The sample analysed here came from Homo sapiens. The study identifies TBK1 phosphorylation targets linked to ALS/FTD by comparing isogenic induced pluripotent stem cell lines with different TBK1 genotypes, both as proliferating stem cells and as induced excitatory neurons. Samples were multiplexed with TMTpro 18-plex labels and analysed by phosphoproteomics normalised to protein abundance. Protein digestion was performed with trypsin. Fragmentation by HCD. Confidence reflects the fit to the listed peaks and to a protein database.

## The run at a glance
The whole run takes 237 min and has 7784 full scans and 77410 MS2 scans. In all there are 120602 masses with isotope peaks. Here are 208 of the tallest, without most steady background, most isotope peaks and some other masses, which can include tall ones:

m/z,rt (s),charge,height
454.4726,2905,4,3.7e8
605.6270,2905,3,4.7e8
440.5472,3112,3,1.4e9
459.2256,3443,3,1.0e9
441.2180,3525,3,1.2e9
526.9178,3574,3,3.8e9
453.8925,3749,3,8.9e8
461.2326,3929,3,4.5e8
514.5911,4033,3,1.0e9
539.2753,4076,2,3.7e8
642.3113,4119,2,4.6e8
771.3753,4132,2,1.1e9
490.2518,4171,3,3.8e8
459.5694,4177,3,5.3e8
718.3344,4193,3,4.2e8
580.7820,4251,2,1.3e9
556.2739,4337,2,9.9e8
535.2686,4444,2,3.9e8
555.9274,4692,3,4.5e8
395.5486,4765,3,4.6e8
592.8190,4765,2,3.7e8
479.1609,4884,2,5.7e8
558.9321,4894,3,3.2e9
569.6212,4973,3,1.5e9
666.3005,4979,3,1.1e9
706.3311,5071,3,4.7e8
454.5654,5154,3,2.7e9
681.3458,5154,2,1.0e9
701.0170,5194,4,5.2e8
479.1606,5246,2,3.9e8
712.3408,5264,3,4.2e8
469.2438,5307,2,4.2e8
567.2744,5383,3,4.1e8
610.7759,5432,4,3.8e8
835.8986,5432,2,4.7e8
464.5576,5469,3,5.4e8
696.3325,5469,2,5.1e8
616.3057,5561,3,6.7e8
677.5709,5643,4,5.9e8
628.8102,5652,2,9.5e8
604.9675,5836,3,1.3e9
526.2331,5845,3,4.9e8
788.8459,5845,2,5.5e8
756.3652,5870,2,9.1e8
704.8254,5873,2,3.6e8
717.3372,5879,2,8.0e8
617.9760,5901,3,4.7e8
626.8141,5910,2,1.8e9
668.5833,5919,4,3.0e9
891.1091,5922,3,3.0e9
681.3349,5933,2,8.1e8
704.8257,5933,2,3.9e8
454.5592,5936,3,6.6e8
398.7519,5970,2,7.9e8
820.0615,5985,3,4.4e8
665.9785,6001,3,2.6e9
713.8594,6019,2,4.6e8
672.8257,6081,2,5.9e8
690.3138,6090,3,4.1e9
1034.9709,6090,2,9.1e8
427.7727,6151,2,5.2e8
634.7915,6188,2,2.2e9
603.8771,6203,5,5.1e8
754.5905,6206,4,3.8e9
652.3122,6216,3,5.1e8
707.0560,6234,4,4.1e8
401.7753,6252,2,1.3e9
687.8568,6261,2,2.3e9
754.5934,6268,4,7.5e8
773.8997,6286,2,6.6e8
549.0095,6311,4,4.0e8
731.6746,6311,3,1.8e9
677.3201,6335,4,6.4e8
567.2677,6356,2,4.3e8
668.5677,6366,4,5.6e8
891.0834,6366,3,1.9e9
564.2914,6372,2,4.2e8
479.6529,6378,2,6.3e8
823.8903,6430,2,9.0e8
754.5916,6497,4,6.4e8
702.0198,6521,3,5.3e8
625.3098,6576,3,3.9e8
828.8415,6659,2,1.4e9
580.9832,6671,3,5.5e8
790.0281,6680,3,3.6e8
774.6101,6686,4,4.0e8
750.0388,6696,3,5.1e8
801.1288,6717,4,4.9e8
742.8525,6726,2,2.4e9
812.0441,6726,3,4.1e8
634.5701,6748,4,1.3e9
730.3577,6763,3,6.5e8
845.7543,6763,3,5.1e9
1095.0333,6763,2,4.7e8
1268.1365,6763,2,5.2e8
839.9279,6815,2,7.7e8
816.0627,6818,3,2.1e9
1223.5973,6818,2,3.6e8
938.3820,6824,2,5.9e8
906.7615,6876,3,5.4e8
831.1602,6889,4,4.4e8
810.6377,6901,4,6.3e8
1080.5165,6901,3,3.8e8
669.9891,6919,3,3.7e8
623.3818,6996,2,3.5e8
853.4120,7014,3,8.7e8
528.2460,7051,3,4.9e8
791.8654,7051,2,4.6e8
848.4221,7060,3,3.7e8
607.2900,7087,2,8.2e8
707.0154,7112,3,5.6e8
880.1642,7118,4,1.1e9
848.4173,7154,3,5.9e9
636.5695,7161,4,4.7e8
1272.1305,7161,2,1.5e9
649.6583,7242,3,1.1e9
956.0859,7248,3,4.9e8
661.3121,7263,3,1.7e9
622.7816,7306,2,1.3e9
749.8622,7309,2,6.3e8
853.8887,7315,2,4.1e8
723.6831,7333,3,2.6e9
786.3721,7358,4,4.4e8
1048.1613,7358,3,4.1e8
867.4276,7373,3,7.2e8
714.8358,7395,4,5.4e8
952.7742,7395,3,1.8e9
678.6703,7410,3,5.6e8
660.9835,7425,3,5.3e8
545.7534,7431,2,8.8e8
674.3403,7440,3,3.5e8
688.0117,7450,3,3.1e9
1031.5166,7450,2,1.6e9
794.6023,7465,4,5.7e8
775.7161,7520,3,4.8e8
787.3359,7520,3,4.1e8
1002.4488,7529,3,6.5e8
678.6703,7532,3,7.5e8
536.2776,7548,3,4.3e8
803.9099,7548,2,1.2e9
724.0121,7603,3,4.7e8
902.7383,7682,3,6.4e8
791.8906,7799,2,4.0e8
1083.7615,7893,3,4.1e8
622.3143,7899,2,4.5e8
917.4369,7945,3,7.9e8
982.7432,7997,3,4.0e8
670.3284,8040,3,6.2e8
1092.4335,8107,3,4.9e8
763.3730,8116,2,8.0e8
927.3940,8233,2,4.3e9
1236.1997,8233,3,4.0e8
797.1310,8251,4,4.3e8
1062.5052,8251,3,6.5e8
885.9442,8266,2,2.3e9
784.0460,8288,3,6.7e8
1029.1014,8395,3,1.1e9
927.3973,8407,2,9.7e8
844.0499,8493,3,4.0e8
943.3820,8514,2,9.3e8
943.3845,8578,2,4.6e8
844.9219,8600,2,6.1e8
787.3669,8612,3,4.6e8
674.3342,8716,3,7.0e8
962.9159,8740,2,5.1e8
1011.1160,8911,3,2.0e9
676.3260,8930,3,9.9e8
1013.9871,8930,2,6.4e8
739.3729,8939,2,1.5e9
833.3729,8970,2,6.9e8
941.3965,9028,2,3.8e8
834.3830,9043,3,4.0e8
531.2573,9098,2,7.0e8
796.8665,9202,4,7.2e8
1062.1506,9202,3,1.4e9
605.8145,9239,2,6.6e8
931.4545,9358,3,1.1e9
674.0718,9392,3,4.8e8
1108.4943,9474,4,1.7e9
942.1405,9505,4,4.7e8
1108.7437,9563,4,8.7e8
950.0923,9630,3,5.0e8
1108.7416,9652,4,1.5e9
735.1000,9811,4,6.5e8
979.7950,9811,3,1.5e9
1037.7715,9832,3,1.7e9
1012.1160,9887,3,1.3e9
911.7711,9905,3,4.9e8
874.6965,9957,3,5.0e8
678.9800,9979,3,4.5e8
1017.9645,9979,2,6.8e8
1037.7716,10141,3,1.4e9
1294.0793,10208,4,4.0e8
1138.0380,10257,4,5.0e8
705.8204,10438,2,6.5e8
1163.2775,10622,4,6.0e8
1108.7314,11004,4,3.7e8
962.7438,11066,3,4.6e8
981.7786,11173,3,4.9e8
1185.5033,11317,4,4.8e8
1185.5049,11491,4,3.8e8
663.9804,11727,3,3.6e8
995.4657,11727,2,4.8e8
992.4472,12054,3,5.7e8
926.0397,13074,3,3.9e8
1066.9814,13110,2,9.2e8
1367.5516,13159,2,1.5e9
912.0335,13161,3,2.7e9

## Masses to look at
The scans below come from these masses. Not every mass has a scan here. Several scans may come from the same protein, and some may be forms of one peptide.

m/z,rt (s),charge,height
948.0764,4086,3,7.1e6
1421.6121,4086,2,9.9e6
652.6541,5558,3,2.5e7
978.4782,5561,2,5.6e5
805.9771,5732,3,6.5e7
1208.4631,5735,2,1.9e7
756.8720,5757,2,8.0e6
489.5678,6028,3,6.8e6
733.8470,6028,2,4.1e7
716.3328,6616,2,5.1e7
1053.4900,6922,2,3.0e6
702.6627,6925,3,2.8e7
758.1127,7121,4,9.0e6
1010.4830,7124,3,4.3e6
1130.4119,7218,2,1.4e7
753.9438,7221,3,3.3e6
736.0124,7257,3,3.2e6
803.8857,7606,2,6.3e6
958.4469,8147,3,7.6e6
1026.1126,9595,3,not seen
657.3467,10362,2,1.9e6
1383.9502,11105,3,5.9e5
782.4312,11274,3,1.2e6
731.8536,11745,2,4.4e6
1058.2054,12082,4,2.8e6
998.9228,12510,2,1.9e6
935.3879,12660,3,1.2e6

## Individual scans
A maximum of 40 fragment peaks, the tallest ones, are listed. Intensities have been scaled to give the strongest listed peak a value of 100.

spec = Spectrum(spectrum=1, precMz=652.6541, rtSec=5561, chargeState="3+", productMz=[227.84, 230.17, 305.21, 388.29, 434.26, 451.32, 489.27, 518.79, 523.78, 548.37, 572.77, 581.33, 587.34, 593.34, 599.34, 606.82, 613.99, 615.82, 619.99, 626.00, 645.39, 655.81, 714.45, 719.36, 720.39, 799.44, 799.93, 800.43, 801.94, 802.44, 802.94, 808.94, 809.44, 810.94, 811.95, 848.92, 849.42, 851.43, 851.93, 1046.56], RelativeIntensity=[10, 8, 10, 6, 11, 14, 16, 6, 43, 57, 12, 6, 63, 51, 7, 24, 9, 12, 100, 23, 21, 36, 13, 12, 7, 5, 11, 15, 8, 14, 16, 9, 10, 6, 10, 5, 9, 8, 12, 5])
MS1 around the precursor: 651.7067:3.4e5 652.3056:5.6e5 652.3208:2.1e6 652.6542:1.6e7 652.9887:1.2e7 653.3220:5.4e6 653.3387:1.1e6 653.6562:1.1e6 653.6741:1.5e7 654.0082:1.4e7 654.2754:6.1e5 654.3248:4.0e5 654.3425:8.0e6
Peak annotations: whole tag at 305.21 | b1 at 434.26 | y1 at 451.32 | b6^2 at 489.27 | b7-H3PO4^2 at 523.78 | y2 at 548.37 | b7^2 at 572.77 | prec-H3PO4^3 at 619.99 | b9-H3PO4^2 at 655.81 | y4-H3PO4 at 714.45 | b4 at 720.39 | b7-H3PO4 at 1046.56
Match: (+304.21)-ETGQTRS(+79.97)PS(+79.97)PK(+304.21), very high
From: Pre-mRNA-splicing factor CWC25 homolog (CWC25, Q9NXE8)

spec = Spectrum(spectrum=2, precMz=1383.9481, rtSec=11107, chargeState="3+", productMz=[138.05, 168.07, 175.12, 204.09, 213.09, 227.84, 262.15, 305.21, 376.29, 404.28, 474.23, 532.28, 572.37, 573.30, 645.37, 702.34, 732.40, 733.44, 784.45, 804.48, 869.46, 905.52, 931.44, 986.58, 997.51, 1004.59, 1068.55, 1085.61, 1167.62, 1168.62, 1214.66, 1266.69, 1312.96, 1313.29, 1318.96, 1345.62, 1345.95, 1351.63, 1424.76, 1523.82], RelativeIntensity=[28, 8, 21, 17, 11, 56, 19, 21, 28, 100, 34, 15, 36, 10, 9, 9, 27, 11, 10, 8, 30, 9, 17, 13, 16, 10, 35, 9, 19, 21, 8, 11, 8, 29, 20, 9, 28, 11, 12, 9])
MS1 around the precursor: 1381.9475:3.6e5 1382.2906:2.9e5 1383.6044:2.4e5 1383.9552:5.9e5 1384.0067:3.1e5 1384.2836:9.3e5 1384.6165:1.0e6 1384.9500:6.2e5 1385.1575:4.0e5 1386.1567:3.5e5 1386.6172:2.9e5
Peak annotations: y1 at 175.12 | int(PD) at 213.09 | whole tag at 305.21 | a1 at 376.29 | b1 at 404.28 | y4 at 532.28 | b3 at 572.37 | y5 at 645.37 | y6 at 732.40 | b5 at 784.45 | y7 at 869.46 | y8 at 997.51 | y9 at 1068.55 | b8 at 1085.61 | y10 at 1167.62 | y10 isotope at 1168.62 | b9 at 1214.66 | y11 at 1266.69 | y13 at 1424.76 | y14 at 1523.82
Match: (+304.21)-VPAPDTSIEETES(+79.97)DASS(+79.97)DSEDVSAVVAQHSLTQQR, very low; (+304.21)-VPAPDTSIEETES(+79.97)DASSDS(+79.97)EDVSAVVAQHSLTQQR, very low; (+304.21)-VPAPDTSIEETESDASS(+79.97)DS(+79.97)EDVSAVVAQHSLTQQR, very low; (+304.21)-VPAPDTSIEETES(+79.97)DAS(+79.97)SDSEDVSAVVAQHSLTQQR, very low
The site of the modification is ambiguous.
From: E3 ubiquitin-protein ligase RNF146 (RNF146, Q9NTX7), if the peptide is right

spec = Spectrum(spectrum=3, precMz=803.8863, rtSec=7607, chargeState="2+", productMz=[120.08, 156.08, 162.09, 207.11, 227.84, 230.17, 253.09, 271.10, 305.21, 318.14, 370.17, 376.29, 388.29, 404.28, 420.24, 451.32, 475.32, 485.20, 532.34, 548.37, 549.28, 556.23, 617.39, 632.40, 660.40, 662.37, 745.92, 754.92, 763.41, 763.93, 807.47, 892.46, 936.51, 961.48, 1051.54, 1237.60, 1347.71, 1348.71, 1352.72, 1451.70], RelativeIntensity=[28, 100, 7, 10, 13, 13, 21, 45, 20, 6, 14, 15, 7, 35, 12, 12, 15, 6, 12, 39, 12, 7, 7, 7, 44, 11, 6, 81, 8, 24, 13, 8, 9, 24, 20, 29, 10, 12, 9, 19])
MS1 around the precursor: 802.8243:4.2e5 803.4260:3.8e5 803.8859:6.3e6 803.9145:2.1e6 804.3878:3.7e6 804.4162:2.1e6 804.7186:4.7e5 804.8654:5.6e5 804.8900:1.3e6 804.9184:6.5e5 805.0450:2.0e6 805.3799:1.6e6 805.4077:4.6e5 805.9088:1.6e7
Peak annotations: Imm-F at 120.08 | y1 at 156.08 | y2-H2O at 253.09 | y2 at 271.10 | whole tag at 305.21 | y3 at 370.17 | a1 at 376.29 | b1 at 404.28 | b2 at 475.32 | y4 at 485.20 | b3 at 532.34 | y5 at 556.23 | a4 at 632.40 | b4 at 660.40 | b5 at 807.47 | b6 at 936.51 | b7 at 1051.54 | b9 at 1237.60 | b11 at 1451.70
Match: (+304.21)-VAGQFEDADVDH, very high
From: Methylosome subunit pICln (CLNS1A, P54105)

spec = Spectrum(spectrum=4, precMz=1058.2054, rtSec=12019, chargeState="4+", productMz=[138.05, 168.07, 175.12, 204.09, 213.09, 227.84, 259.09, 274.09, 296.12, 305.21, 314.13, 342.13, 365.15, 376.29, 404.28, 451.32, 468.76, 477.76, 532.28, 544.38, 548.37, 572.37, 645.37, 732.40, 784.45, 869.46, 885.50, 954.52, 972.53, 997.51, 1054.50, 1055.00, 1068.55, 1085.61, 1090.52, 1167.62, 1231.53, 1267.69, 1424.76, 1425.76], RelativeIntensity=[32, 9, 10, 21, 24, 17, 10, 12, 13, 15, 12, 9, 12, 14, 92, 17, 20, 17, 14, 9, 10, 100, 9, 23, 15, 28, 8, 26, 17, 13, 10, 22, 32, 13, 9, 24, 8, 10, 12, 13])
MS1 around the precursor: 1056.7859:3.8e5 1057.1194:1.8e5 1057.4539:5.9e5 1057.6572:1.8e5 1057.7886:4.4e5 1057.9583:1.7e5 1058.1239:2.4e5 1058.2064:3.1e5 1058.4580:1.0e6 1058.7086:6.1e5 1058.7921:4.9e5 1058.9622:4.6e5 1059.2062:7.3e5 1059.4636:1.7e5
Peak annotations: y1 at 175.12 | int(PD) at 213.09 | int(EE) at 259.09 | int(PDT-H2O) at 296.12 | whole tag at 305.21 | int(PDT) at 314.13 | a1 at 376.29 | b1 at 404.28 | y4 at 532.28 | a3 at 544.38 | b3 at 572.37 | y5 at 645.37 | y6 at 732.40 | b5 at 784.45 | y7 at 869.46 | b6 at 885.50 | b7-H2O at 954.52 | b7 at 972.53 | y8 at 997.51 | y9 at 1068.55 | b8 at 1085.61 | y10 at 1167.62 | y13 at 1424.76 | y13 isotope at 1425.76
Match: (+304.21)-VPAPDTSIEETES(+79.97)DASS(+79.97)DS(+79.97)EDVSAVVAQHSLTQQR, very low; (+304.21)-VPAPDTSIEETES(+79.97)DAS(+79.97)S(+79.97)DSEDVSAVVAQHSLTQQR, very low; (+304.21)-VPAPDTSIEETES(+79.97)DAS(+79.97)SDS(+79.97)EDVSAVVAQHSLTQQR, very low; (+304.21)-VPAPDTSIEETESDAS(+79.97)S(+79.97)DS(+79.97)EDVSAVVAQHSLTQQR, very low
The site of the modification is ambiguous.
From: E3 ubiquitin-protein ligase RNF146 (RNF146, Q9NTX7), if the peptide is right

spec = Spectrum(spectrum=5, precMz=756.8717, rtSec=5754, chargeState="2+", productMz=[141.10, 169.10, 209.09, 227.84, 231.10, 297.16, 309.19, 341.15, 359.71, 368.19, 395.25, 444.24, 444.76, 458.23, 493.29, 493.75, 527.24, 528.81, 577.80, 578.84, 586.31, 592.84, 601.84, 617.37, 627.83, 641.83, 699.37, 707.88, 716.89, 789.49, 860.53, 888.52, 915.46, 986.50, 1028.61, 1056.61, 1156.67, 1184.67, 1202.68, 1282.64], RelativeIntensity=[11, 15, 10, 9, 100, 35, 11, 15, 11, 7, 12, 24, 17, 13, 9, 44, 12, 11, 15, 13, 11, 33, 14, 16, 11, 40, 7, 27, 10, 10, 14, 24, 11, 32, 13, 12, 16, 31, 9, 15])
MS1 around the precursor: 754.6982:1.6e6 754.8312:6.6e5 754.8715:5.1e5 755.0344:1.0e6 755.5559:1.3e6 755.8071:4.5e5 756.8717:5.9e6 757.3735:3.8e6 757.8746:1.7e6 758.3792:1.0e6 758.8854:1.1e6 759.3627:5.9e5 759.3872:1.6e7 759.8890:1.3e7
Peak annotations: int(AP-CO) at 141.10 | int(AP) at 169.10 | y2 at 231.10 | int(PAQ) at 297.16 | y3-H2O at 341.15 | int(APAQ) at 368.19 | b6-H3PO4^2 at 444.76 | b5^2 at 458.23 | b7-H3PO4^2 at 493.29 | b6^2 at 493.75 | y5 at 527.24 | b8-H3PO4^2 at 528.81 | b8^2 at 577.80 | b9-H3PO4^2 at 592.84 | b3-H3PO4 at 617.37 | b9^2 at 641.83 | prec-H3PO4^2 at 707.88 | b6-H3PO4 at 888.52 | b5 at 915.46 | b6 at 986.50 | b8-H3PO4 at 1056.61 | b9-H3PO4 at 1184.67 | b9 at 1282.64
Match: (+304.21)-RS(+79.97)STVAPAQPD, low; (+304.21)-RSS(+79.97)TVAPAQPD, low
The site of the modification is ambiguous.
From: Kinesin-like protein KIF23 (KIF23, Q02241)

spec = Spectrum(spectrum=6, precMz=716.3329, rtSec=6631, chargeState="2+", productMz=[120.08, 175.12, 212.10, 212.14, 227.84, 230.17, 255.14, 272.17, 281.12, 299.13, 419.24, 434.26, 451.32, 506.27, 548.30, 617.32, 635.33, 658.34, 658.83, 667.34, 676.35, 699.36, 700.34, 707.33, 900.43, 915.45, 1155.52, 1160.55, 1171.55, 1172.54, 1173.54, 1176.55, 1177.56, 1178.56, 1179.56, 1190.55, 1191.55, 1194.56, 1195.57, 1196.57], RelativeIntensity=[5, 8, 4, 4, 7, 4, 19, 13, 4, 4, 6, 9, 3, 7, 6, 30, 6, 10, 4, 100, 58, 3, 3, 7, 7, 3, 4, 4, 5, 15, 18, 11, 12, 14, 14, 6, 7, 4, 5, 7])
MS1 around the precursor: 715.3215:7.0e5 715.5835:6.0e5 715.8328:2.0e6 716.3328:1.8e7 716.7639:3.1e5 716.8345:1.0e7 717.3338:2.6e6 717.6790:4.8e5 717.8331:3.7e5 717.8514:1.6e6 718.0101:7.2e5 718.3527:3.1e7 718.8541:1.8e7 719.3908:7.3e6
Peak annotations: Imm-F at 120.08 | y1 at 175.12 | int(PN) at 212.10 | y2-NH3 at 255.14 | y2 at 272.17 | int(PNS-H2O) at 281.12 | int(PNS) at 299.13 | y3 at 419.24 | b1 at 434.26 | y4 at 506.27 | b2 at 548.30 | b3-H3PO4 at 617.32 | prec-H3PO4^2 at 667.34 | y6-H2O at 699.36 | y6-NH3 at 700.34 | prec-H2O^2 at 707.33 | y8-H3PO4 at 900.43 | b6-H3PO4 at 915.45
Match: (+304.21)-ENS(+79.97)PNSFPR, high; (+304.21)-ENSPNS(+79.97)FPR, very low
The site of the modification is ambiguous.
From: RAB11-binding protein RELCH (RELCH, Q9P260)

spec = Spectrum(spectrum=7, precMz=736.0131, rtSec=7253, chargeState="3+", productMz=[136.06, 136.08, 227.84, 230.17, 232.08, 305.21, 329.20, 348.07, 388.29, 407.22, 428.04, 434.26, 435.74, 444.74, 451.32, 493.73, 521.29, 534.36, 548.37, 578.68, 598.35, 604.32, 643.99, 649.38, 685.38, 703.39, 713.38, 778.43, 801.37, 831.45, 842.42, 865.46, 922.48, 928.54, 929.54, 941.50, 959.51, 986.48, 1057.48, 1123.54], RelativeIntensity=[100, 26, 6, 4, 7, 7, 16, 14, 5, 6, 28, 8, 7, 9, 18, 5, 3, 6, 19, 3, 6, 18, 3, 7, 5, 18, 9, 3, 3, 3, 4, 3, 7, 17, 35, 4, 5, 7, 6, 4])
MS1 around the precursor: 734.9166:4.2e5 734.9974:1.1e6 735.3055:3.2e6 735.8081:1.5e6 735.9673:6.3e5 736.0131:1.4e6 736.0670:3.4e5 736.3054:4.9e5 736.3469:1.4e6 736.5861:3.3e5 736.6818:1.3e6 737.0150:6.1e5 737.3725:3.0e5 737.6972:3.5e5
Peak annotations: Imm-Y at 136.08 | whole tag at 305.21 | b1 at 434.26 | y1 at 451.32 | b2 at 521.29 | y2-CH4SO at 534.36 | y2 at 598.35 | b3-H3PO4 at 604.32 | y3-CH4SO at 649.38 | b4-H3PO4 at 703.39 | y3 at 713.38 | y4-CH4SO at 778.43 | b4 at 801.37 | b5-H3PO4 at 831.45 | y4 at 842.42 | y5-CH4SO at 865.46 | y6-CH4SO at 922.48 | b7-H3PO4 at 959.51 | y6 at 986.48 | b7 at 1057.48
Match: (+304.21)-EST(+79.97)VQGAYGSEDM(+15.99)K(+304.21), high; (+304.21)-ES(+79.97)TVQGAYGSEDM(+15.99)K(+304.21), very low
The site of the modification is ambiguous.
From: General transcription factor IIE subunit 1 (GTF2E1, P29083)

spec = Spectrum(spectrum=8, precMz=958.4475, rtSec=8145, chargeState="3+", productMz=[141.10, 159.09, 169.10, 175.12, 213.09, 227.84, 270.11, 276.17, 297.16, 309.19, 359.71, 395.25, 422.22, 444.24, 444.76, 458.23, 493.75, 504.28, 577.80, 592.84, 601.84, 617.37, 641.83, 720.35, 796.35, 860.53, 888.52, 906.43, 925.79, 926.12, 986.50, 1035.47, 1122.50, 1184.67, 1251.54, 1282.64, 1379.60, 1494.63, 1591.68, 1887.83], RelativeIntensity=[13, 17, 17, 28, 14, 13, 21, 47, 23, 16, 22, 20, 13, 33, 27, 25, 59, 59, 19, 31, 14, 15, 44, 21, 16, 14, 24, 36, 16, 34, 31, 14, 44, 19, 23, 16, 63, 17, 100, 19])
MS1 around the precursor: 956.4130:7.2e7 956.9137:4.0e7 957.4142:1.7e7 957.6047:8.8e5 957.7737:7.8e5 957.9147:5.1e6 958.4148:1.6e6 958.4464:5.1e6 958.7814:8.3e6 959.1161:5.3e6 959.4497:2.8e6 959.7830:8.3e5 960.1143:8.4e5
Peak annotations: int(AP-CO) at 141.10 | Imm-W at 159.09 | int(AP) at 169.10 | y1 at 175.12 | int(PD) at 213.09 | int(PDG) at 270.11 | y2 at 276.17 | int(PAQ) at 297.16 | b3-H3PO4^2 at 309.19 | b4-H3PO4^2 at 359.71 | b6-H3PO4^2 at 444.76 | b5^2 at 458.23 | b6^2 at 493.75 | y4 at 504.28 | b8^2 at 577.80 | b9-H3PO4^2 at 592.84 | b3-H3PO4 at 617.37 | b9^2 at 641.83 | y6 at 720.35 | y14^2 at 796.35 | b6-H3PO4 at 888.52 | y7 at 906.43 | prec-H3PO4^3 at 925.79 | prec-H3PO4^3 isotope at 926.12 | b6 at 986.50 | y8 at 1035.47 | y9 at 1122.50 | b9-H3PO4 at 1184.67 | y10 at 1251.54 | b9 at 1282.64 | y12 at 1379.60 | y13 at 1494.63 | y14 at 1591.68 | y17 at 1887.83
Match: (+304.21)-RSS(+79.97)TVAPAQPDGAESEWTDVETR, low; (+304.21)-RS(+79.97)STVAPAQPDGAESEWTDVETR, very low
The site of the modification is ambiguous.
From: Kinesin-like protein KIF23 (KIF23, Q02241)

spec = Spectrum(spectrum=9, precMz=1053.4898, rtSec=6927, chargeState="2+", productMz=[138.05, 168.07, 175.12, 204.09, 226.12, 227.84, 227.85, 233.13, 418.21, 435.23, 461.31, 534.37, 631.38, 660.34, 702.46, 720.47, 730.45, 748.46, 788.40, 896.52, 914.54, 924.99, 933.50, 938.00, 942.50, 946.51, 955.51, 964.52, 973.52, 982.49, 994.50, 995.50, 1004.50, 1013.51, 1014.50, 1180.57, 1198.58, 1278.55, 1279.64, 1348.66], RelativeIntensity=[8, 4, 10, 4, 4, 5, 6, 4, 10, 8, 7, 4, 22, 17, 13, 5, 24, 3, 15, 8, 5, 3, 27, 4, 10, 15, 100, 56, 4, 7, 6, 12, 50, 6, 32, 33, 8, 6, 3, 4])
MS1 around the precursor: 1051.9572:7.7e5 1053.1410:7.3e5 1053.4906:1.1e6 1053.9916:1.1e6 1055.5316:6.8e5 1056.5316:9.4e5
Peak annotations: y1 at 175.12 | int(QP) at 226.12 | y3-NH3 at 418.21 | y3 at 435.23 | b1 at 461.31 | a2 at 534.37 | b3-H3PO4 at 631.38 | y5 at 660.34 | b4-H3PO4 at 730.45 | y6 at 788.40 | b6-H3PO4 at 994.50 | prec-H3PO4^2 at 1004.50 | y8 at 1014.50 | y10-H3PO4 at 1180.57 | y10 at 1278.55 | y11-H3PO4 at 1279.64 | b9-H3PO4 at 1348.66
Match: (+304.21)-RTS(+79.97)VPS(+79.97)PEQPQPYR, moderate; (+304.21)-RT(+79.97)SVPS(+79.97)PEQPQPYR, very low
The site of the modification is ambiguous.
From: DENN domain-containing protein 1A (DENND1A, Q8TEH3)

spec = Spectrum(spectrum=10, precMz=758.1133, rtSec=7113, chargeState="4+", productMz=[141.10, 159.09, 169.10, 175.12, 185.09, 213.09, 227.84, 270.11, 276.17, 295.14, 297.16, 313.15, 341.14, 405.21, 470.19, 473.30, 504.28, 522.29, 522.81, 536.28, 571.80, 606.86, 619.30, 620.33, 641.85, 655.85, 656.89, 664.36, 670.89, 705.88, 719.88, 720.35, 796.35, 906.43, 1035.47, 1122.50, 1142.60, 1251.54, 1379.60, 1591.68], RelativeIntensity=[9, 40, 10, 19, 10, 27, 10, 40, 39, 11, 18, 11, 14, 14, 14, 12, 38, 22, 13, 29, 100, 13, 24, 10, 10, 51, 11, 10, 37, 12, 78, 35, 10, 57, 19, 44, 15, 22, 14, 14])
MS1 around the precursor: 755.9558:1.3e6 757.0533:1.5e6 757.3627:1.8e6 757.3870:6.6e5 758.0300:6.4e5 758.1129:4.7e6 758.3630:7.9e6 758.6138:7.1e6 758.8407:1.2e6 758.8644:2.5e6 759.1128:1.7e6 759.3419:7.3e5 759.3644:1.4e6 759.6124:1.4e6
Peak annotations: int(AP-CO) at 141.10 | Imm-W at 159.09 | int(AP) at 169.10 | y1 at 175.12 | int(PD-CO) at 185.09 | int(PD) at 213.09 | int(PDG) at 270.11 | y2 at 276.17 | int(PAQ) at 297.16 | int(QPD) at 341.14 | y3 at 405.21 | int(PDGAE) at 470.19 | y4 at 504.28 | b7-H3PO4^2 at 522.81 | b6^2 at 536.28 | b7^2 at 571.80 | b9-H3PO4^2 at 606.86 | y5 at 619.30 | b8^2 at 620.33 | b9^2 at 655.85 | b10-H3PO4^2 at 670.89 | b10^2 at 719.88 | y6 at 720.35 | y14^2 at 796.35 | y7 at 906.43 | y8 at 1035.47 | y9 at 1122.50 | b7 at 1142.60 | y10 at 1251.54 | y12 at 1379.60 | y14 at 1591.68
Match: (+304.21)-RRSS(+79.97)TVAPAQPDGAESEWTDVETR, low; (+304.21)-RRS(+79.97)STVAPAQPDGAESEWTDVETR, very low; (+304.21)-RRSST(+79.97)VAPAQPDGAESEWTDVETR, very low
The site of the modification is ambiguous.
From: Kinesin-like protein KIF23 (KIF23, Q02241)

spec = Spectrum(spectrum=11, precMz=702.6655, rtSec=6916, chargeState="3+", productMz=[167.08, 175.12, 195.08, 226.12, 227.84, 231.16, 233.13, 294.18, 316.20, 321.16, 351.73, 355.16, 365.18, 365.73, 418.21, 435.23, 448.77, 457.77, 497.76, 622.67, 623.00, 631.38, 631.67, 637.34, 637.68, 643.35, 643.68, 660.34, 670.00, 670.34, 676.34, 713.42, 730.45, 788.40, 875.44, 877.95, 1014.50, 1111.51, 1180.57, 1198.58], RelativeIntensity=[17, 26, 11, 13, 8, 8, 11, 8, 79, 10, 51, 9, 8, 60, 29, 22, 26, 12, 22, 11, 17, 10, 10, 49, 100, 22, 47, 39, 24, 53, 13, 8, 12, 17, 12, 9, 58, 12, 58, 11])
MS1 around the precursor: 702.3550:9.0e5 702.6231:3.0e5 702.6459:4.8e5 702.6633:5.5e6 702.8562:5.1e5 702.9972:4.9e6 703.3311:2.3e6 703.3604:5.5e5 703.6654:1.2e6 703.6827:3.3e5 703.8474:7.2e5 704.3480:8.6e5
Peak annotations: y1 at 175.12 | int(QP) at 226.12 | b1^2 at 231.16 | b3-H3PO4^2 at 316.20 | y2-NH3 at 321.16 | int(PEQ) at 355.16 | b3^2 at 365.18 | b4-H3PO4^2 at 365.73 | y3-NH3 at 418.21 | y3 at 435.23 | b6-H3PO4^2 at 497.76 | b3-H3PO4 at 631.38 | y5 at 660.34 | prec-H3PO4^3 at 670.00 | prec-H3PO4^3 isotope at 670.34 | b4-H3PO4 at 730.45 | y6 at 788.40 | y8 at 1014.50 | y10-H3PO4 at 1180.57
Match: (+304.21)-RTS(+79.97)VPS(+79.97)PEQPQPYR, high; (+304.21)-RT(+79.97)SVPS(+79.97)PEQPQPYR, very low
The site of the modification is ambiguous.
From: DENN domain-containing protein 1A (DENND1A, Q8TEH3)

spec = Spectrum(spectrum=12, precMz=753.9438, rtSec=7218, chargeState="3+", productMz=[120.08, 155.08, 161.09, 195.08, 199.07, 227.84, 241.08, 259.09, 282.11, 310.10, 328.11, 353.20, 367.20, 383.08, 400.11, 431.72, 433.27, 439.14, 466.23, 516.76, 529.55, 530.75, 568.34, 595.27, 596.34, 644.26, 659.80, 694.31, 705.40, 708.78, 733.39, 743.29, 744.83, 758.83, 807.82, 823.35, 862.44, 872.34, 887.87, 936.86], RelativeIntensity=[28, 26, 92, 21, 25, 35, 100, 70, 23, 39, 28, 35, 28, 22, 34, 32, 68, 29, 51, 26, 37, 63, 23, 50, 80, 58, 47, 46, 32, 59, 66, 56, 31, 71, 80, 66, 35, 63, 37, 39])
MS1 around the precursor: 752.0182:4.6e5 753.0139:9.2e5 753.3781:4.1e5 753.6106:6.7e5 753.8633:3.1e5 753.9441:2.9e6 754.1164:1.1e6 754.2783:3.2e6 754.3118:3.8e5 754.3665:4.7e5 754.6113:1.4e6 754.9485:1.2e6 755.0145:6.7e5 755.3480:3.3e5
Peak annotations: y2 at 161.09 | int(EE-H2O) at 241.08 | int(EE) at 259.09 | b3^2 at 367.20 | b4^2 at 431.72 | b1 at 433.27 | b5-H3PO4^2 at 466.23 | b6-H3PO4^2 at 530.75 | a2 at 568.34 | b7-H3PO4^2 at 595.27 | b2 at 596.34 | b7^2 at 644.26 | b8-H3PO4^2 at 659.80 | a3 at 705.40 | b8^2 at 708.78 | b3 at 733.39 | b9-H3PO4^2 at 743.29 | b10-H3PO4^2 at 807.82 | b4 at 862.44 | b11-H3PO4^2 at 872.34 | b12-H3PO4^2 at 936.86
Match: (+304.21)-QYHES(+79.97)EEES(+79.97)EEEEAA, very high
From: Probable RNA-binding protein EIF1AD (EIF1AD, Q8N9N8)

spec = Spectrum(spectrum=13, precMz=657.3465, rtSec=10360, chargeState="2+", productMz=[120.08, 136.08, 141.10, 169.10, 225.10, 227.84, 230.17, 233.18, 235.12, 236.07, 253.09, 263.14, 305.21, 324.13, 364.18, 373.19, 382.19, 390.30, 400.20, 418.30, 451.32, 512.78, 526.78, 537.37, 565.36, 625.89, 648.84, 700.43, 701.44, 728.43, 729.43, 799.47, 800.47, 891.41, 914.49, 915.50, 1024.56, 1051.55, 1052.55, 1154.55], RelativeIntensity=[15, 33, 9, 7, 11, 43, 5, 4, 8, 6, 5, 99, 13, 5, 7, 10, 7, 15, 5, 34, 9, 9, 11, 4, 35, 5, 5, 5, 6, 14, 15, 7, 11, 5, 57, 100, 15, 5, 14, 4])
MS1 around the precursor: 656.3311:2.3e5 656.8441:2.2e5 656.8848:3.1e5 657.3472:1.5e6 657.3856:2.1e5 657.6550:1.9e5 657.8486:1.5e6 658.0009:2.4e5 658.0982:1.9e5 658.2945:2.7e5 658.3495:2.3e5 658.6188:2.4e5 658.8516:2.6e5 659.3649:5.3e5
Peak annotations: Imm-F at 120.08 | Imm-Y at 136.08 | int(DH-CO) at 225.10 | int(HP) at 235.12 | int(DH) at 253.09 | y2 at 263.14 | whole tag at 305.21 | int(ADH) at 324.13 | y3-H2O at 382.19 | a1 at 390.30 | y3 at 400.20 | b1 at 418.30 | a2 at 537.37 | b2 at 565.36 | a3 at 700.43 | b3 at 728.43 | b4 at 799.47 | b5 at 914.49 | b6 at 1051.55
Match: (+304.21)-LFYADHPF, very high
From: Serpin H1 (SERPINH1, P50454)

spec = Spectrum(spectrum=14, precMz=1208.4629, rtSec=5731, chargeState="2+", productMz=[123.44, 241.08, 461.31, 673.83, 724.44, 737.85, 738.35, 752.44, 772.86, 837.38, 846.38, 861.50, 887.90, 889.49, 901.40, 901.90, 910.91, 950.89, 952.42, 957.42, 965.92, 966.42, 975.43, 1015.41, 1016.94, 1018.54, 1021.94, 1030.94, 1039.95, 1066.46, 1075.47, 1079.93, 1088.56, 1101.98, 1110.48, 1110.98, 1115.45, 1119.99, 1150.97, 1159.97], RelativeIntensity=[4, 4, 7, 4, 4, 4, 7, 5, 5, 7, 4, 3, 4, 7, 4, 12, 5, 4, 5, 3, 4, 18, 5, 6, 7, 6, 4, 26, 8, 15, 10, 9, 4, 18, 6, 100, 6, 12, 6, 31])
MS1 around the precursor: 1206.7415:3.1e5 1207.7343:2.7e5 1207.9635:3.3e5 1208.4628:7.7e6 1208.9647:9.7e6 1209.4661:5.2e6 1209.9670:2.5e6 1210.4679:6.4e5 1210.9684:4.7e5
Relative to scan 12, this peptide measures about 156.10 Da heavier. Moved by the same mass: that scan's b2 to 752.44 (b3 here), b3 to 889.49 (b4 here), b4 to 1018.54 (b5 here).
Peak annotations: b1 at 461.31 | a3 at 724.44 | b9-H3PO4^2 at 737.85 | b3 at 752.44 | a4 at 861.50 | b4 at 889.49 | b5 at 1018.54
Match: (+304.21)-RQYHES(+79.97)EEES(+79.97)EEEEAA, high
From: Probable RNA-binding protein EIF1AD (EIF1AD, Q8N9N8)

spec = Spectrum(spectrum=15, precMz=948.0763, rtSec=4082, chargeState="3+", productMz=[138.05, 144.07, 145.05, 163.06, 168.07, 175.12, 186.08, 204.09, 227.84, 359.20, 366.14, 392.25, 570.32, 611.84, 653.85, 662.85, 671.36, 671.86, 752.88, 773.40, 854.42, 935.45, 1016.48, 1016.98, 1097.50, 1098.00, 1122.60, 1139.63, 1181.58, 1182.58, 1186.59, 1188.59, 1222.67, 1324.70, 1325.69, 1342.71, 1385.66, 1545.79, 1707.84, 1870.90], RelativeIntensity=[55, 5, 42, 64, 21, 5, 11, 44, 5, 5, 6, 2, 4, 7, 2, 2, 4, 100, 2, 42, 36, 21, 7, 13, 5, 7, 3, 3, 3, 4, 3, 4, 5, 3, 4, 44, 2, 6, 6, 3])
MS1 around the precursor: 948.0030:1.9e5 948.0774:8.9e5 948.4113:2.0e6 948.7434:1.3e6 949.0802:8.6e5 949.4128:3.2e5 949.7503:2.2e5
Peak annotations: HexNAc fragment at 138.05 | HexNAc fragment at 144.07 | HexNAc-2H2O at 168.07 | y1 at 175.12 | HexNAc-H2O at 186.08 | HexNAc at 204.09 | HexHexNAc at 366.14 | b1 at 392.25 | Y0^2 at 570.32 | Y1^2 at 671.86 | Y2^2 at 773.40 | Y3^2 at 854.42 | Y4^2 at 935.45 | Y5^2 at 1016.48 | Y5^2 isotope at 1016.98 | Y0 at 1139.63 | Y1 at 1342.71 | Y2 at 1545.79 | Y3 at 1707.84
Match: (+304.21)-SLSN(+1702.58)STAR, high
From: Serpin H1 (SERPINH1, P50454)

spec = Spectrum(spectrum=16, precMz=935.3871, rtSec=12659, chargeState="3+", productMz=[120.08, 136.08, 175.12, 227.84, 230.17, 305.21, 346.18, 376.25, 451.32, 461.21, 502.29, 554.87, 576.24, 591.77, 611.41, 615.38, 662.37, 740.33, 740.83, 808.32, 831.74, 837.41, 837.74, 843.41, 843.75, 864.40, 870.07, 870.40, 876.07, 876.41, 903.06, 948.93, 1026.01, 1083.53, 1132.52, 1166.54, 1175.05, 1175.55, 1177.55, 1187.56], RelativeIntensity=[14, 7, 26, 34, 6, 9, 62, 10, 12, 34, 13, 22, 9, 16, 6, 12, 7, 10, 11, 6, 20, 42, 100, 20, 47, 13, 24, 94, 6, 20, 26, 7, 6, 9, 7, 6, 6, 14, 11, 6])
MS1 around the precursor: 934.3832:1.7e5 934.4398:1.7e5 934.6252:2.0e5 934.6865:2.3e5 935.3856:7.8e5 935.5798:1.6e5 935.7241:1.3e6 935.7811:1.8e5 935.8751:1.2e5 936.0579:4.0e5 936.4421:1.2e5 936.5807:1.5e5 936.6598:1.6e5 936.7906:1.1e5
Peak annotations: Imm-F at 120.08 | Imm-Y at 136.08 | y1 at 175.12 | whole tag at 305.21 | y3 at 346.18 | b1 at 376.25 | y4 at 461.21 | b3-H3PO4 at 502.29 | y5 at 576.24 | y10-H3PO4^2 at 591.77 | b4-H3PO4 at 615.38 | y7-H3PO4 at 808.32
Match: (+304.21)-AGS(+79.97)ISTLDS(+79.97)LDFARYS(+79.97)DDGNR, low; (+304.21)-AGS(+79.97)IS(+79.97)TLDSLDFARYS(+79.97)DDGNR, very low; (+304.21)-AGS(+79.97)IST(+79.97)LDSLDFARYS(+79.97)DDGNR, very low
The site of the modification is ambiguous.
From: RAB11-binding protein RELCH (RELCH, Q9P260), if the peptide is right

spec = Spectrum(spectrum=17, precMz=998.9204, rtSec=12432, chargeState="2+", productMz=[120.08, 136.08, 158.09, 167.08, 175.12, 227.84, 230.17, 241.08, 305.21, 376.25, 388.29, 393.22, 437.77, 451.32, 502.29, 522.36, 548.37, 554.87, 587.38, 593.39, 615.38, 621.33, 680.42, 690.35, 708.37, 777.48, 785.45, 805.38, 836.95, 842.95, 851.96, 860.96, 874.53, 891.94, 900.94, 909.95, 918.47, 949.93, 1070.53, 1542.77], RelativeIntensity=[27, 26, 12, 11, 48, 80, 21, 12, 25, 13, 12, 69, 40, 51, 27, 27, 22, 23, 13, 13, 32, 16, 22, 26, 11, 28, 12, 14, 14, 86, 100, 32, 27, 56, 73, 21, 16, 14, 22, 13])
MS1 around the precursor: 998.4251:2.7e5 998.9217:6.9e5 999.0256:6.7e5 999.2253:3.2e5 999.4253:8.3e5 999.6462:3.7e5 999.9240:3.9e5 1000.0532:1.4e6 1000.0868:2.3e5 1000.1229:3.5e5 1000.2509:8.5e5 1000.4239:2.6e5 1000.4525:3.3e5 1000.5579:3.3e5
Peak annotations: Imm-F at 120.08 | y1-NH3 at 158.09 | y1 at 175.12 | whole tag at 305.21 | b1 at 376.25 | y3 at 393.22 | b3-H3PO4 at 502.29 | b4-H3PO4 at 615.38 | y5 at 621.33 | y6-H3PO4 at 690.35 | y7-H3PO4 at 805.38 | y8-H3PO4 at 918.47 | prec-H3PO4^2 at 949.93
Match: (+304.21)-AGS(+79.97)IS(+79.97)TLDS(+79.97)LDFAR, low; (+304.21)-AGS(+79.97)IST(+79.97)LDS(+79.97)LDFAR, very low
The site of the modification is ambiguous.
From: RAB11-binding protein RELCH (RELCH, Q9P260)

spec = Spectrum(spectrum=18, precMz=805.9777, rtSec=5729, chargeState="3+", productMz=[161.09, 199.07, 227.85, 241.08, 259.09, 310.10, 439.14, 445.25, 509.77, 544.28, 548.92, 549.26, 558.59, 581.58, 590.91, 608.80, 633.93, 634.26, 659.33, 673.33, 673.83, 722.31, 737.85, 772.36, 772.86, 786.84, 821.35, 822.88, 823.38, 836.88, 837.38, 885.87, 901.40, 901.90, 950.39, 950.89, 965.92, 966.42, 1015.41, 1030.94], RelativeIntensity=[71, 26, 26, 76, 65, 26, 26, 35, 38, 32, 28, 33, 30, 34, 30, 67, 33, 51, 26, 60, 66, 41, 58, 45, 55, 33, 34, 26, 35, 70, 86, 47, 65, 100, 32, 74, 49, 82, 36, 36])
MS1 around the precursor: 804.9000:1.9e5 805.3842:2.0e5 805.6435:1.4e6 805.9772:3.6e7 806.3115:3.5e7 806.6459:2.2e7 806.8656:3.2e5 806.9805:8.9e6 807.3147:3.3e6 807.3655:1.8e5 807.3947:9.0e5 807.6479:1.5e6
Compared with scan 12, this peptide measures about 156.10 Da heavier. The peaks in common include scan 12's y2. Moved by the same mass, divided by the ion's charge: scan 12's b3^2 to 445.25 (b4^2 here), b4^2 to 509.77 (b5^2 here), b7^2 to 722.31 (b8^2 here), b8^2 to 786.84 (b9^2 here).
Peak annotations: y2 at 161.09 | b4^2 at 445.25 | b5^2 at 509.77 | b6-H3PO4^2 at 544.28 | b7-H3PO4^2 at 608.80 | b8-H3PO4^2 at 673.33 | b8-H3PO4^2 isotope at 673.83 | b8^2 at 722.31 | b9-H3PO4^2 at 737.85 | b9^2 at 786.84 | b10-H3PO4^2 at 821.35 | b11-H3PO4^2 at 885.87 | b12-H3PO4^2 at 950.39
Match: (+304.21)-RQYHES(+79.97)EEES(+79.97)EEEEAA, very high
From: Probable RNA-binding protein EIF1AD (EIF1AD, Q8N9N8)

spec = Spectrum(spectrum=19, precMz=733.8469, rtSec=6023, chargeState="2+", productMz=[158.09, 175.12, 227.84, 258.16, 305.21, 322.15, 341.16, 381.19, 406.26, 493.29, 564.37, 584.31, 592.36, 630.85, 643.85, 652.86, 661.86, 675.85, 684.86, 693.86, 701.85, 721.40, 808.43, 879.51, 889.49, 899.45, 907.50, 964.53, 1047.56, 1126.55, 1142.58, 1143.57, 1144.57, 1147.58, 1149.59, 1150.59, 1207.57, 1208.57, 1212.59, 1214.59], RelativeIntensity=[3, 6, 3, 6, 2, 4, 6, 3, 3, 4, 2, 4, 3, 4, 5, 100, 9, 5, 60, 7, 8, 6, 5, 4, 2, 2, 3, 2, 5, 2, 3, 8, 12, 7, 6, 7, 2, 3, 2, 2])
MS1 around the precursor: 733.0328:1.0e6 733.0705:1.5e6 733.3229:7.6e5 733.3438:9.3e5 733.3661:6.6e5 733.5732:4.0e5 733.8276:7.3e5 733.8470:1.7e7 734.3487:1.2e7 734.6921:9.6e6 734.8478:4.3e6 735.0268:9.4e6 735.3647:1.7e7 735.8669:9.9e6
Peak annotations: y1-NH3 at 158.09 | y1 at 175.12 | y2-CH4SO at 258.16 | whole tag at 305.21 | y2 at 322.15 | b1 at 406.26 | b2 at 493.29 | a3 at 564.37 | b3 at 592.36 | prec-H3PO4^2 at 684.86 | prec-CH4SO^2 at 701.85 | b4 at 721.40 | b5 at 808.43 | a6 at 879.51 | b6-H2O at 889.49 | b6 at 907.50 | b7 at 964.53 | b8-H3PO4 at 1047.56
Match: (+304.21)-TSVESVGT(+79.97)M(+15.99)R, very high
From: Serine/threonine-protein kinase 3 (STK3, Q13188)

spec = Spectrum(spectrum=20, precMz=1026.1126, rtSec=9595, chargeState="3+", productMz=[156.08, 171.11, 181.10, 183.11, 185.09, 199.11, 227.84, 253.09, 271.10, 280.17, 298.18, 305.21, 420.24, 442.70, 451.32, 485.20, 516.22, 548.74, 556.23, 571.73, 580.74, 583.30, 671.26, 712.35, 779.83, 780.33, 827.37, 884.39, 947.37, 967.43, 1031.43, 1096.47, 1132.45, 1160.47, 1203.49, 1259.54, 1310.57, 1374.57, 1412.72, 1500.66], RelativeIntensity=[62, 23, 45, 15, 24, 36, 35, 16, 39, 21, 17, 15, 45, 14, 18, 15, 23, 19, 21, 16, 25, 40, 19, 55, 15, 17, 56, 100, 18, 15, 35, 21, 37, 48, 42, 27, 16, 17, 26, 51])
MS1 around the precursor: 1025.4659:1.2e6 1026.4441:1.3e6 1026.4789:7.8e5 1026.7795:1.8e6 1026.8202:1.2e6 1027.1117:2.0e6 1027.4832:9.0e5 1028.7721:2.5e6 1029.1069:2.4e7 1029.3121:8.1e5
Against scan 3, this peptide measures about 1469.56 Da heavier. Shared peaks include that scan's y1, y2, y4 and y5.
Peak annotations: y1 at 156.08 | int(VA) at 171.11 | int(TP-H2O) at 181.10 | int(TP) at 199.11 | y2-H2O at 253.09 | y2 at 271.10 | int(PTV-H2O) at 280.17 | int(PTV) at 298.18 | whole tag at 305.21 | b1 at 420.24 | y4 at 485.20 | y5 at 556.23 | b2 at 583.30 | y6 at 671.26 | b3 at 712.35 | b4 at 827.37 | b5 at 884.39 | y8 at 947.37 | b6-CH4SO at 967.43 | b6 at 1031.43 | b7-CH4SO at 1096.47 | y10 at 1132.45 | b7 at 1160.47 | y11 at 1203.49 | b8 at 1259.54 | b9-CH4SO at 1310.57 | b9 at 1374.57 | y14 at 1500.66
Match: (+304.21)-DYEDGM(+15.99)EVDTTPTVAGQFEDADVDH, very high
From: Methylosome subunit pICln (CLNS1A, P54105)

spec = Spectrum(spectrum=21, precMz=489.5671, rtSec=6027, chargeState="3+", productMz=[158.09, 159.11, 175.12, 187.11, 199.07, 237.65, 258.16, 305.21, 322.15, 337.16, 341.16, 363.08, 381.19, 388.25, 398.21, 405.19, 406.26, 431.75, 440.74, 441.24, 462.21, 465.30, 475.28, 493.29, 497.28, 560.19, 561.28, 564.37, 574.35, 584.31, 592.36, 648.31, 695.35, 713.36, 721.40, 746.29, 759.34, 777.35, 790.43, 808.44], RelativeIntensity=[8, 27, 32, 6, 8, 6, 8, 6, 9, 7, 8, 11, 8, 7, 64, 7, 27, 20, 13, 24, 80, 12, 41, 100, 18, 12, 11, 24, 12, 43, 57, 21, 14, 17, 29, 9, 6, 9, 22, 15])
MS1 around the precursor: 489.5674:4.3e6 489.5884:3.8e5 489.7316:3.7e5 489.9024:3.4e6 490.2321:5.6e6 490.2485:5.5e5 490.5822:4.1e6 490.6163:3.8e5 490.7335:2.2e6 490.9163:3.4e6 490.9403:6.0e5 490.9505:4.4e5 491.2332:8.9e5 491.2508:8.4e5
The same neutral mass as scan 19, in a different charge state and at about the same time. The peaks in common include that scan's b1, b2, b3, b4, b5, y1 and y2.
Peak annotations: y1-NH3 at 158.09 | int(SV-CO) at 159.11 | y1 at 175.12 | int(SV) at 187.11 | y2-CH4SO at 258.16 | whole tag at 305.21 | y2 at 322.15 | y3-H3PO4 at 405.19 | b1 at 406.26 | y4-H3PO4 at 462.21 | a2 at 465.30 | b2-H2O at 475.28 | b2 at 493.29 | y4 at 560.19 | y5-H3PO4 at 561.28 | a3 at 564.37 | b3-H2O at 574.35 | b3 at 592.36 | y6-H3PO4 at 648.31 | b4 at 721.40 | y6 at 746.29 | y7-H3PO4 at 777.35 | b5-H2O at 790.43 | b5 at 808.44
Match: (+304.21)-TSVESVGT(+79.97)M(+15.99)R, very high
From: Serine/threonine-protein kinase 3 (STK3, Q13188)

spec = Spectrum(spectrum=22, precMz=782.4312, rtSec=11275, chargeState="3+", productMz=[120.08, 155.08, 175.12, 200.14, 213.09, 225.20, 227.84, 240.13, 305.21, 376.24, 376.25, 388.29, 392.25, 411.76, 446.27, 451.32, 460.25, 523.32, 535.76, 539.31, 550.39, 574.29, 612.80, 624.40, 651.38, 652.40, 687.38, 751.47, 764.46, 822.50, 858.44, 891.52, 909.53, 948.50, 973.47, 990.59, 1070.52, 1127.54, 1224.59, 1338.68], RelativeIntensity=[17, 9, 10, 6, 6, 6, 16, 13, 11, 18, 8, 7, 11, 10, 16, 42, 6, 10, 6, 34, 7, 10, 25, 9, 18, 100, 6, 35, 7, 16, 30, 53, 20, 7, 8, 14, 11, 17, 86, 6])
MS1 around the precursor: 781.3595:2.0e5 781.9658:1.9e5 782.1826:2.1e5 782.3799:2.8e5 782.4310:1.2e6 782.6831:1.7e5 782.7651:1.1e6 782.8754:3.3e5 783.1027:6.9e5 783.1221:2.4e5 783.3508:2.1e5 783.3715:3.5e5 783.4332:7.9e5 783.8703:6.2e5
Peak annotations: Imm-F at 120.08 | int(PG) at 155.08 | y1 at 175.12 | int(PD) at 213.09 | whole tag at 305.21 | b1 at 392.25 | y4 at 460.25 | y10^2 at 535.76 | b2 at 539.31 | y5 at 574.29 | y12^2 at 612.80 | a3 at 624.40 | b3 at 652.40 | y6 at 687.38 | b4 at 751.47 | b5 at 822.50 | y8 at 858.44 | b6-H2O at 891.52 | b6 at 909.53 | y9 at 973.47 | b7-H2O at 990.59 | y10 at 1070.52 | y11 at 1127.54 | y12 at 1224.59
Match: (+304.21)-SFLVASVLPGPDGNINSPTR, very high
From: Pogo transposable element with ZNF domain (POGZ, Q7Z3K3)

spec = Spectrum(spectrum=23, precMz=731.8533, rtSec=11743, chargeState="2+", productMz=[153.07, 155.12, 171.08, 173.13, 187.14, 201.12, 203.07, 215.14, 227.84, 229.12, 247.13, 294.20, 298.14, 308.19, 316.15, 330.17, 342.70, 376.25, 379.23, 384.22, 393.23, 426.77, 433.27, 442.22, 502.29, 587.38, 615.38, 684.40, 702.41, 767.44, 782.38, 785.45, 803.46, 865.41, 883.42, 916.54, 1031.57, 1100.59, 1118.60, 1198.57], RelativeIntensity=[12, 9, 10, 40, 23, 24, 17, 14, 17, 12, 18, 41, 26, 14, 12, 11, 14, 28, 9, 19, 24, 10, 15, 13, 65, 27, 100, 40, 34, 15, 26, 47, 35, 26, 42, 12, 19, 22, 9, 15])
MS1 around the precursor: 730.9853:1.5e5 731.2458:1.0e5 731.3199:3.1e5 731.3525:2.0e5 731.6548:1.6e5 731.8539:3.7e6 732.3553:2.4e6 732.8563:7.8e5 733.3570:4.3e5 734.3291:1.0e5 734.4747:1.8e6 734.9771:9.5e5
Peak annotations: int(IS-CO) at 173.13 | int(TL-CO) at 187.14 | int(IS) at 201.12 | int(DS) at 203.07 | int(TL) at 215.14 | y2-H2O at 229.12 | y2 at 247.13 | y3-H2O at 316.15 | int(TLD) at 330.17 | b1 at 376.25 | b2 at 433.27 | b3-H3PO4 at 502.29 | b4-H3PO4 at 615.38 | b5-H3PO4 at 702.41 | b5-H2O at 782.38 | b6-H3PO4 at 803.46 | b6-H2O at 883.42 | b7-H3PO4 at 916.54 | b8-H3PO4 at 1031.57 | b9-H3PO4 at 1118.60 | b9-H2O at 1198.57
Match: (+304.21)-AGS(+79.97)ISTLDSLD, very high
From: RAB11-binding protein RELCH (RELCH, Q9P260)

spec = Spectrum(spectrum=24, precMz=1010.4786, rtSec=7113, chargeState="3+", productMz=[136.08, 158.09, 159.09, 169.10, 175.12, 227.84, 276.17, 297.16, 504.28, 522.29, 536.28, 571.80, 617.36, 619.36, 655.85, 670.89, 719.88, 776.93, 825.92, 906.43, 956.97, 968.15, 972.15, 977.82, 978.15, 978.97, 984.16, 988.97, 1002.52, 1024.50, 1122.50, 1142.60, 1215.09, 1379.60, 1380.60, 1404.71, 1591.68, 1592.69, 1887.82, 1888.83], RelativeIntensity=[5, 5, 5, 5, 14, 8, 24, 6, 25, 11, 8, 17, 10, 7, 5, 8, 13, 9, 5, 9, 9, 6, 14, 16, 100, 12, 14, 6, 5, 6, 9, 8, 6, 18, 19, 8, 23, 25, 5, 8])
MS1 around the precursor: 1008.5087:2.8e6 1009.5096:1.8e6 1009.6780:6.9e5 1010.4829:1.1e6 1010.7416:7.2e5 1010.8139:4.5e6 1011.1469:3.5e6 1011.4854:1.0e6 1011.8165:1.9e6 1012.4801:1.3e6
Peak annotations: y1-NH3 at 158.09 | Imm-W at 159.09 | int(AP) at 169.10 | y1 at 175.12 | y2 at 276.17 | int(PAQ) at 297.16 | y4 at 504.28 | b6^2 at 536.28 | b7^2 at 571.80 | b9^2 at 655.85 | b10-H3PO4^2 at 670.89 | b10^2 at 719.88 | b12-H3PO4^2 at 776.93 | b12^2 at 825.92 | y7 at 906.43 | prec-H3PO4^3 at 977.82 | b16-H2O^2 at 988.97 | y9 at 1122.50 | b7 at 1142.60 | y12 at 1379.60 | y12 isotope at 1380.60 | y14 at 1591.68 | y14 isotope at 1592.69 | y17 at 1887.82 | y17 isotope at 1888.83
Match: (+304.21)-RRSS(+79.97)TVAPAQPDGAESEWTDVETR, very low; (+304.21)-RRS(+79.97)STVAPAQPDGAESEWTDVETR, very low; (+304.21)-RRSST(+79.97)VAPAQPDGAESEWTDVETR, very low
The site of the modification is ambiguous.
From: Kinesin-like protein KIF23 (KIF23, Q02241)

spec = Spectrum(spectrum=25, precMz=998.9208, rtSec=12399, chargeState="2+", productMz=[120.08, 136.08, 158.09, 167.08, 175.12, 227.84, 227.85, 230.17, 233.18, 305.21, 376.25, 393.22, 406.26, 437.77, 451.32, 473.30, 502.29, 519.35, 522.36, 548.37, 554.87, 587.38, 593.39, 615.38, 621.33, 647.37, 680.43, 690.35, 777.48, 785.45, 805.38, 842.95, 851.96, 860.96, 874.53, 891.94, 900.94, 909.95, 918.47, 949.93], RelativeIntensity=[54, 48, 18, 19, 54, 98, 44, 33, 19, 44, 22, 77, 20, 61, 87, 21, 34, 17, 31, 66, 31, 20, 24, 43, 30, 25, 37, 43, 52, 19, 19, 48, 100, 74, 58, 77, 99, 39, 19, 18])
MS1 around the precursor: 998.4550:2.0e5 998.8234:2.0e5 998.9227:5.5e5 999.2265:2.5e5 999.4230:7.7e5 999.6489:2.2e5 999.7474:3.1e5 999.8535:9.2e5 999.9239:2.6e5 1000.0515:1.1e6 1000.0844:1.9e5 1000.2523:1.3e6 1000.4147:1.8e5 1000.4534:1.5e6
Peak annotations: Imm-F at 120.08 | y1-NH3 at 158.09 | y1 at 175.12 | whole tag at 305.21 | b1 at 376.25 | y3 at 393.22 | b3-H3PO4 at 502.29 | b4-H3PO4 at 615.38 | y5 at 621.33 | y6-H3PO4 at 690.35 | y7-H3PO4 at 805.38 | y8-H3PO4 at 918.47 | prec-H3PO4^2 at 949.93
Match: (+304.21)-AGS(+79.97)IS(+79.97)TLDS(+79.97)LDFAR, low; (+304.21)-AGS(+79.97)IST(+79.97)LDS(+79.97)LDFAR, low
The site of the modification is ambiguous.
From: RAB11-binding protein RELCH (RELCH, Q9P260)

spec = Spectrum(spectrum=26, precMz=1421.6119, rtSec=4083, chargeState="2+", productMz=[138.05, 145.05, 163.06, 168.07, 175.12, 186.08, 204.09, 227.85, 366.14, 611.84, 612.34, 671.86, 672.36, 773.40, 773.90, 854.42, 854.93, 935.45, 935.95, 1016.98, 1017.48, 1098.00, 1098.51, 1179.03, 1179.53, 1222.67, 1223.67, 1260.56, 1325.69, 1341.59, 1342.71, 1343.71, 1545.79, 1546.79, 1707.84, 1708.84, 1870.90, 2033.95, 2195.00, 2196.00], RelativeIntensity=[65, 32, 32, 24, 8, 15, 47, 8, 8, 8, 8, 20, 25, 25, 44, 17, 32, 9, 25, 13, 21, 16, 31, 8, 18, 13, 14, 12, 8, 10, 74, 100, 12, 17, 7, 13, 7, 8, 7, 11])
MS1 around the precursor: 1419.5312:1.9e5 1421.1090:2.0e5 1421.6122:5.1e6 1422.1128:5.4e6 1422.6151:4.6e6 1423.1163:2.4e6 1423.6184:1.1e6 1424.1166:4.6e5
Peak annotations: none
Match: no reliable match

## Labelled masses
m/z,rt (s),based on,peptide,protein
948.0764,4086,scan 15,(+304.21)-SLSN(+1702.58)STAR,SERPINH1
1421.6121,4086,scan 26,no label,-
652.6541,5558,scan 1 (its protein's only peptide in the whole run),(+304.21)-ETGQTRS(+79.97)PS(+79.97)PK(+304.21),CWC25 (rests on one peptide)
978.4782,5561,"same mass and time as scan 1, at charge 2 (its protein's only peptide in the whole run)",(+304.21)-ETGQTRS(+79.97)PS(+79.97)PK(+304.21),CWC25 (rests on one peptide)
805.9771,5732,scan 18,(+304.21)-RQYHES(+79.97)EEES(+79.97)EEEEAA,EIF1AD
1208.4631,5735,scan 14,(+304.21)-RQYHES(+79.97)EEES(+79.97)EEEEAA,EIF1AD
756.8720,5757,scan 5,(+304.21)-RS(+79.97)STVAPAQPD (site uncertain),KIF23
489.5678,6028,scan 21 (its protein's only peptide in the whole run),(+304.21)-TSVESVGT(+79.97)M(+15.99)R,STK3 (rests on one peptide)
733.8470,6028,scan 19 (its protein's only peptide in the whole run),(+304.21)-TSVESVGT(+79.97)M(+15.99)R,STK3 (rests on one peptide)
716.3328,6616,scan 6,(+304.21)-ENS(+79.97)PNSFPR (site uncertain),RELCH
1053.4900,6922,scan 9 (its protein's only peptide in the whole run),(+304.21)-RTS(+79.97)VPS(+79.97)PEQPQPYR (site uncertain),DENND1A (rests on one peptide)
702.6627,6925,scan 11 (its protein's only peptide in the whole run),(+304.21)-RTS(+79.97)VPS(+79.97)PEQPQPYR (site uncertain),DENND1A (rests on one peptide)
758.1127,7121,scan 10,(+304.21)-RRSS(+79.97)TVAPAQPDGAESEWTDVETR (site uncertain),KIF23
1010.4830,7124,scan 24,(+304.21)-RRSS(+79.97)TVAPAQPDGAESEWTDVETR (site uncertain),KIF23
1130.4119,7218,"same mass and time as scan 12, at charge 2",(+304.21)-QYHES(+79.97)EEES(+79.97)EEEEAA,EIF1AD
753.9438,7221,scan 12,(+304.21)-QYHES(+79.97)EEES(+79.97)EEEEAA,EIF1AD
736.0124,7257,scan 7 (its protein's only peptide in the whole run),(+304.21)-EST(+79.97)VQGAYGSEDM(+15.99)K(+304.21) (site uncertain),GTF2E1 (rests on one peptide)
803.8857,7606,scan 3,(+304.21)-VAGQFEDADVDH,CLNS1A
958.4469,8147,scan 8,(+304.21)-RSS(+79.97)TVAPAQPDGAESEWTDVETR (site uncertain),KIF23
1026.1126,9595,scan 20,(+304.21)-DYEDGM(+15.99)EVDTTPTVAGQFEDADVDH,CLNS1A
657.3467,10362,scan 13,(+304.21)-LFYADHPF,SERPINH1
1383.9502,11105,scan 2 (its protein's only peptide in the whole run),(+304.21)-VPAPDTSIEETES(+79.97)DASS(+79.97)DSEDVSAVVAQHSLTQQR (only a guess),"RNF146, if the peptide is right (rests on one peptide)"
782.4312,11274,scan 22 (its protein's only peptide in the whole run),(+304.21)-SFLVASVLPGPDGNINSPTR,POGZ (rests on one peptide)
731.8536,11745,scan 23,(+304.21)-AGS(+79.97)ISTLDSLD,RELCH
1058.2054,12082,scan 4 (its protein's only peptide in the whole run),(+304.21)-VPAPDTSIEETES(+79.97)DASS(+79.97)DS(+79.97)EDVSAVVAQHSLTQQR (only a guess),"RNF146, if the peptide is right (rests on one peptide)"
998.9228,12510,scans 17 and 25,(+304.21)-AGS(+79.97)IS(+79.97)TLDS(+79.97)LDFAR (site uncertain),RELCH
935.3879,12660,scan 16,(+304.21)-AGS(+79.97)ISTLDS(+79.97)LDFARYS(+79.97)DDGNR (only a guess),"RELCH, if the peptide is right"

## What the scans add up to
- Scans 3 and 20: 2 peptides of Methylosome subunit pICln (CLNS1A, P54105). These scans cover residues 213-237 of its 237 residues.
- Scans 5, 8, 10 and 24: 3 peptides of Kinesin-like protein KIF23 (KIF23, Q02241). These scans cover residues 909-932 of its 960 residues.
- Scans 6, 17, 23 and 25: 3 peptides of RAB11-binding protein RELCH (RELCH, Q9P260). These scans cover residues 178-191 and 451-459 of its 1216 residues. Scan 16 may belong here too.
- Scans 12, 14 and 18: 2 peptides of Probable RNA-binding protein EIF1AD (EIF1AD, Q8N9N8). These scans cover residues 150-165 of its 165 residues.
- Scans 13 and 15: 2 peptides of Serpin H1 (SERPINH1, P50454). These scans cover residues 117-124 and 381-388 of its 418 residues.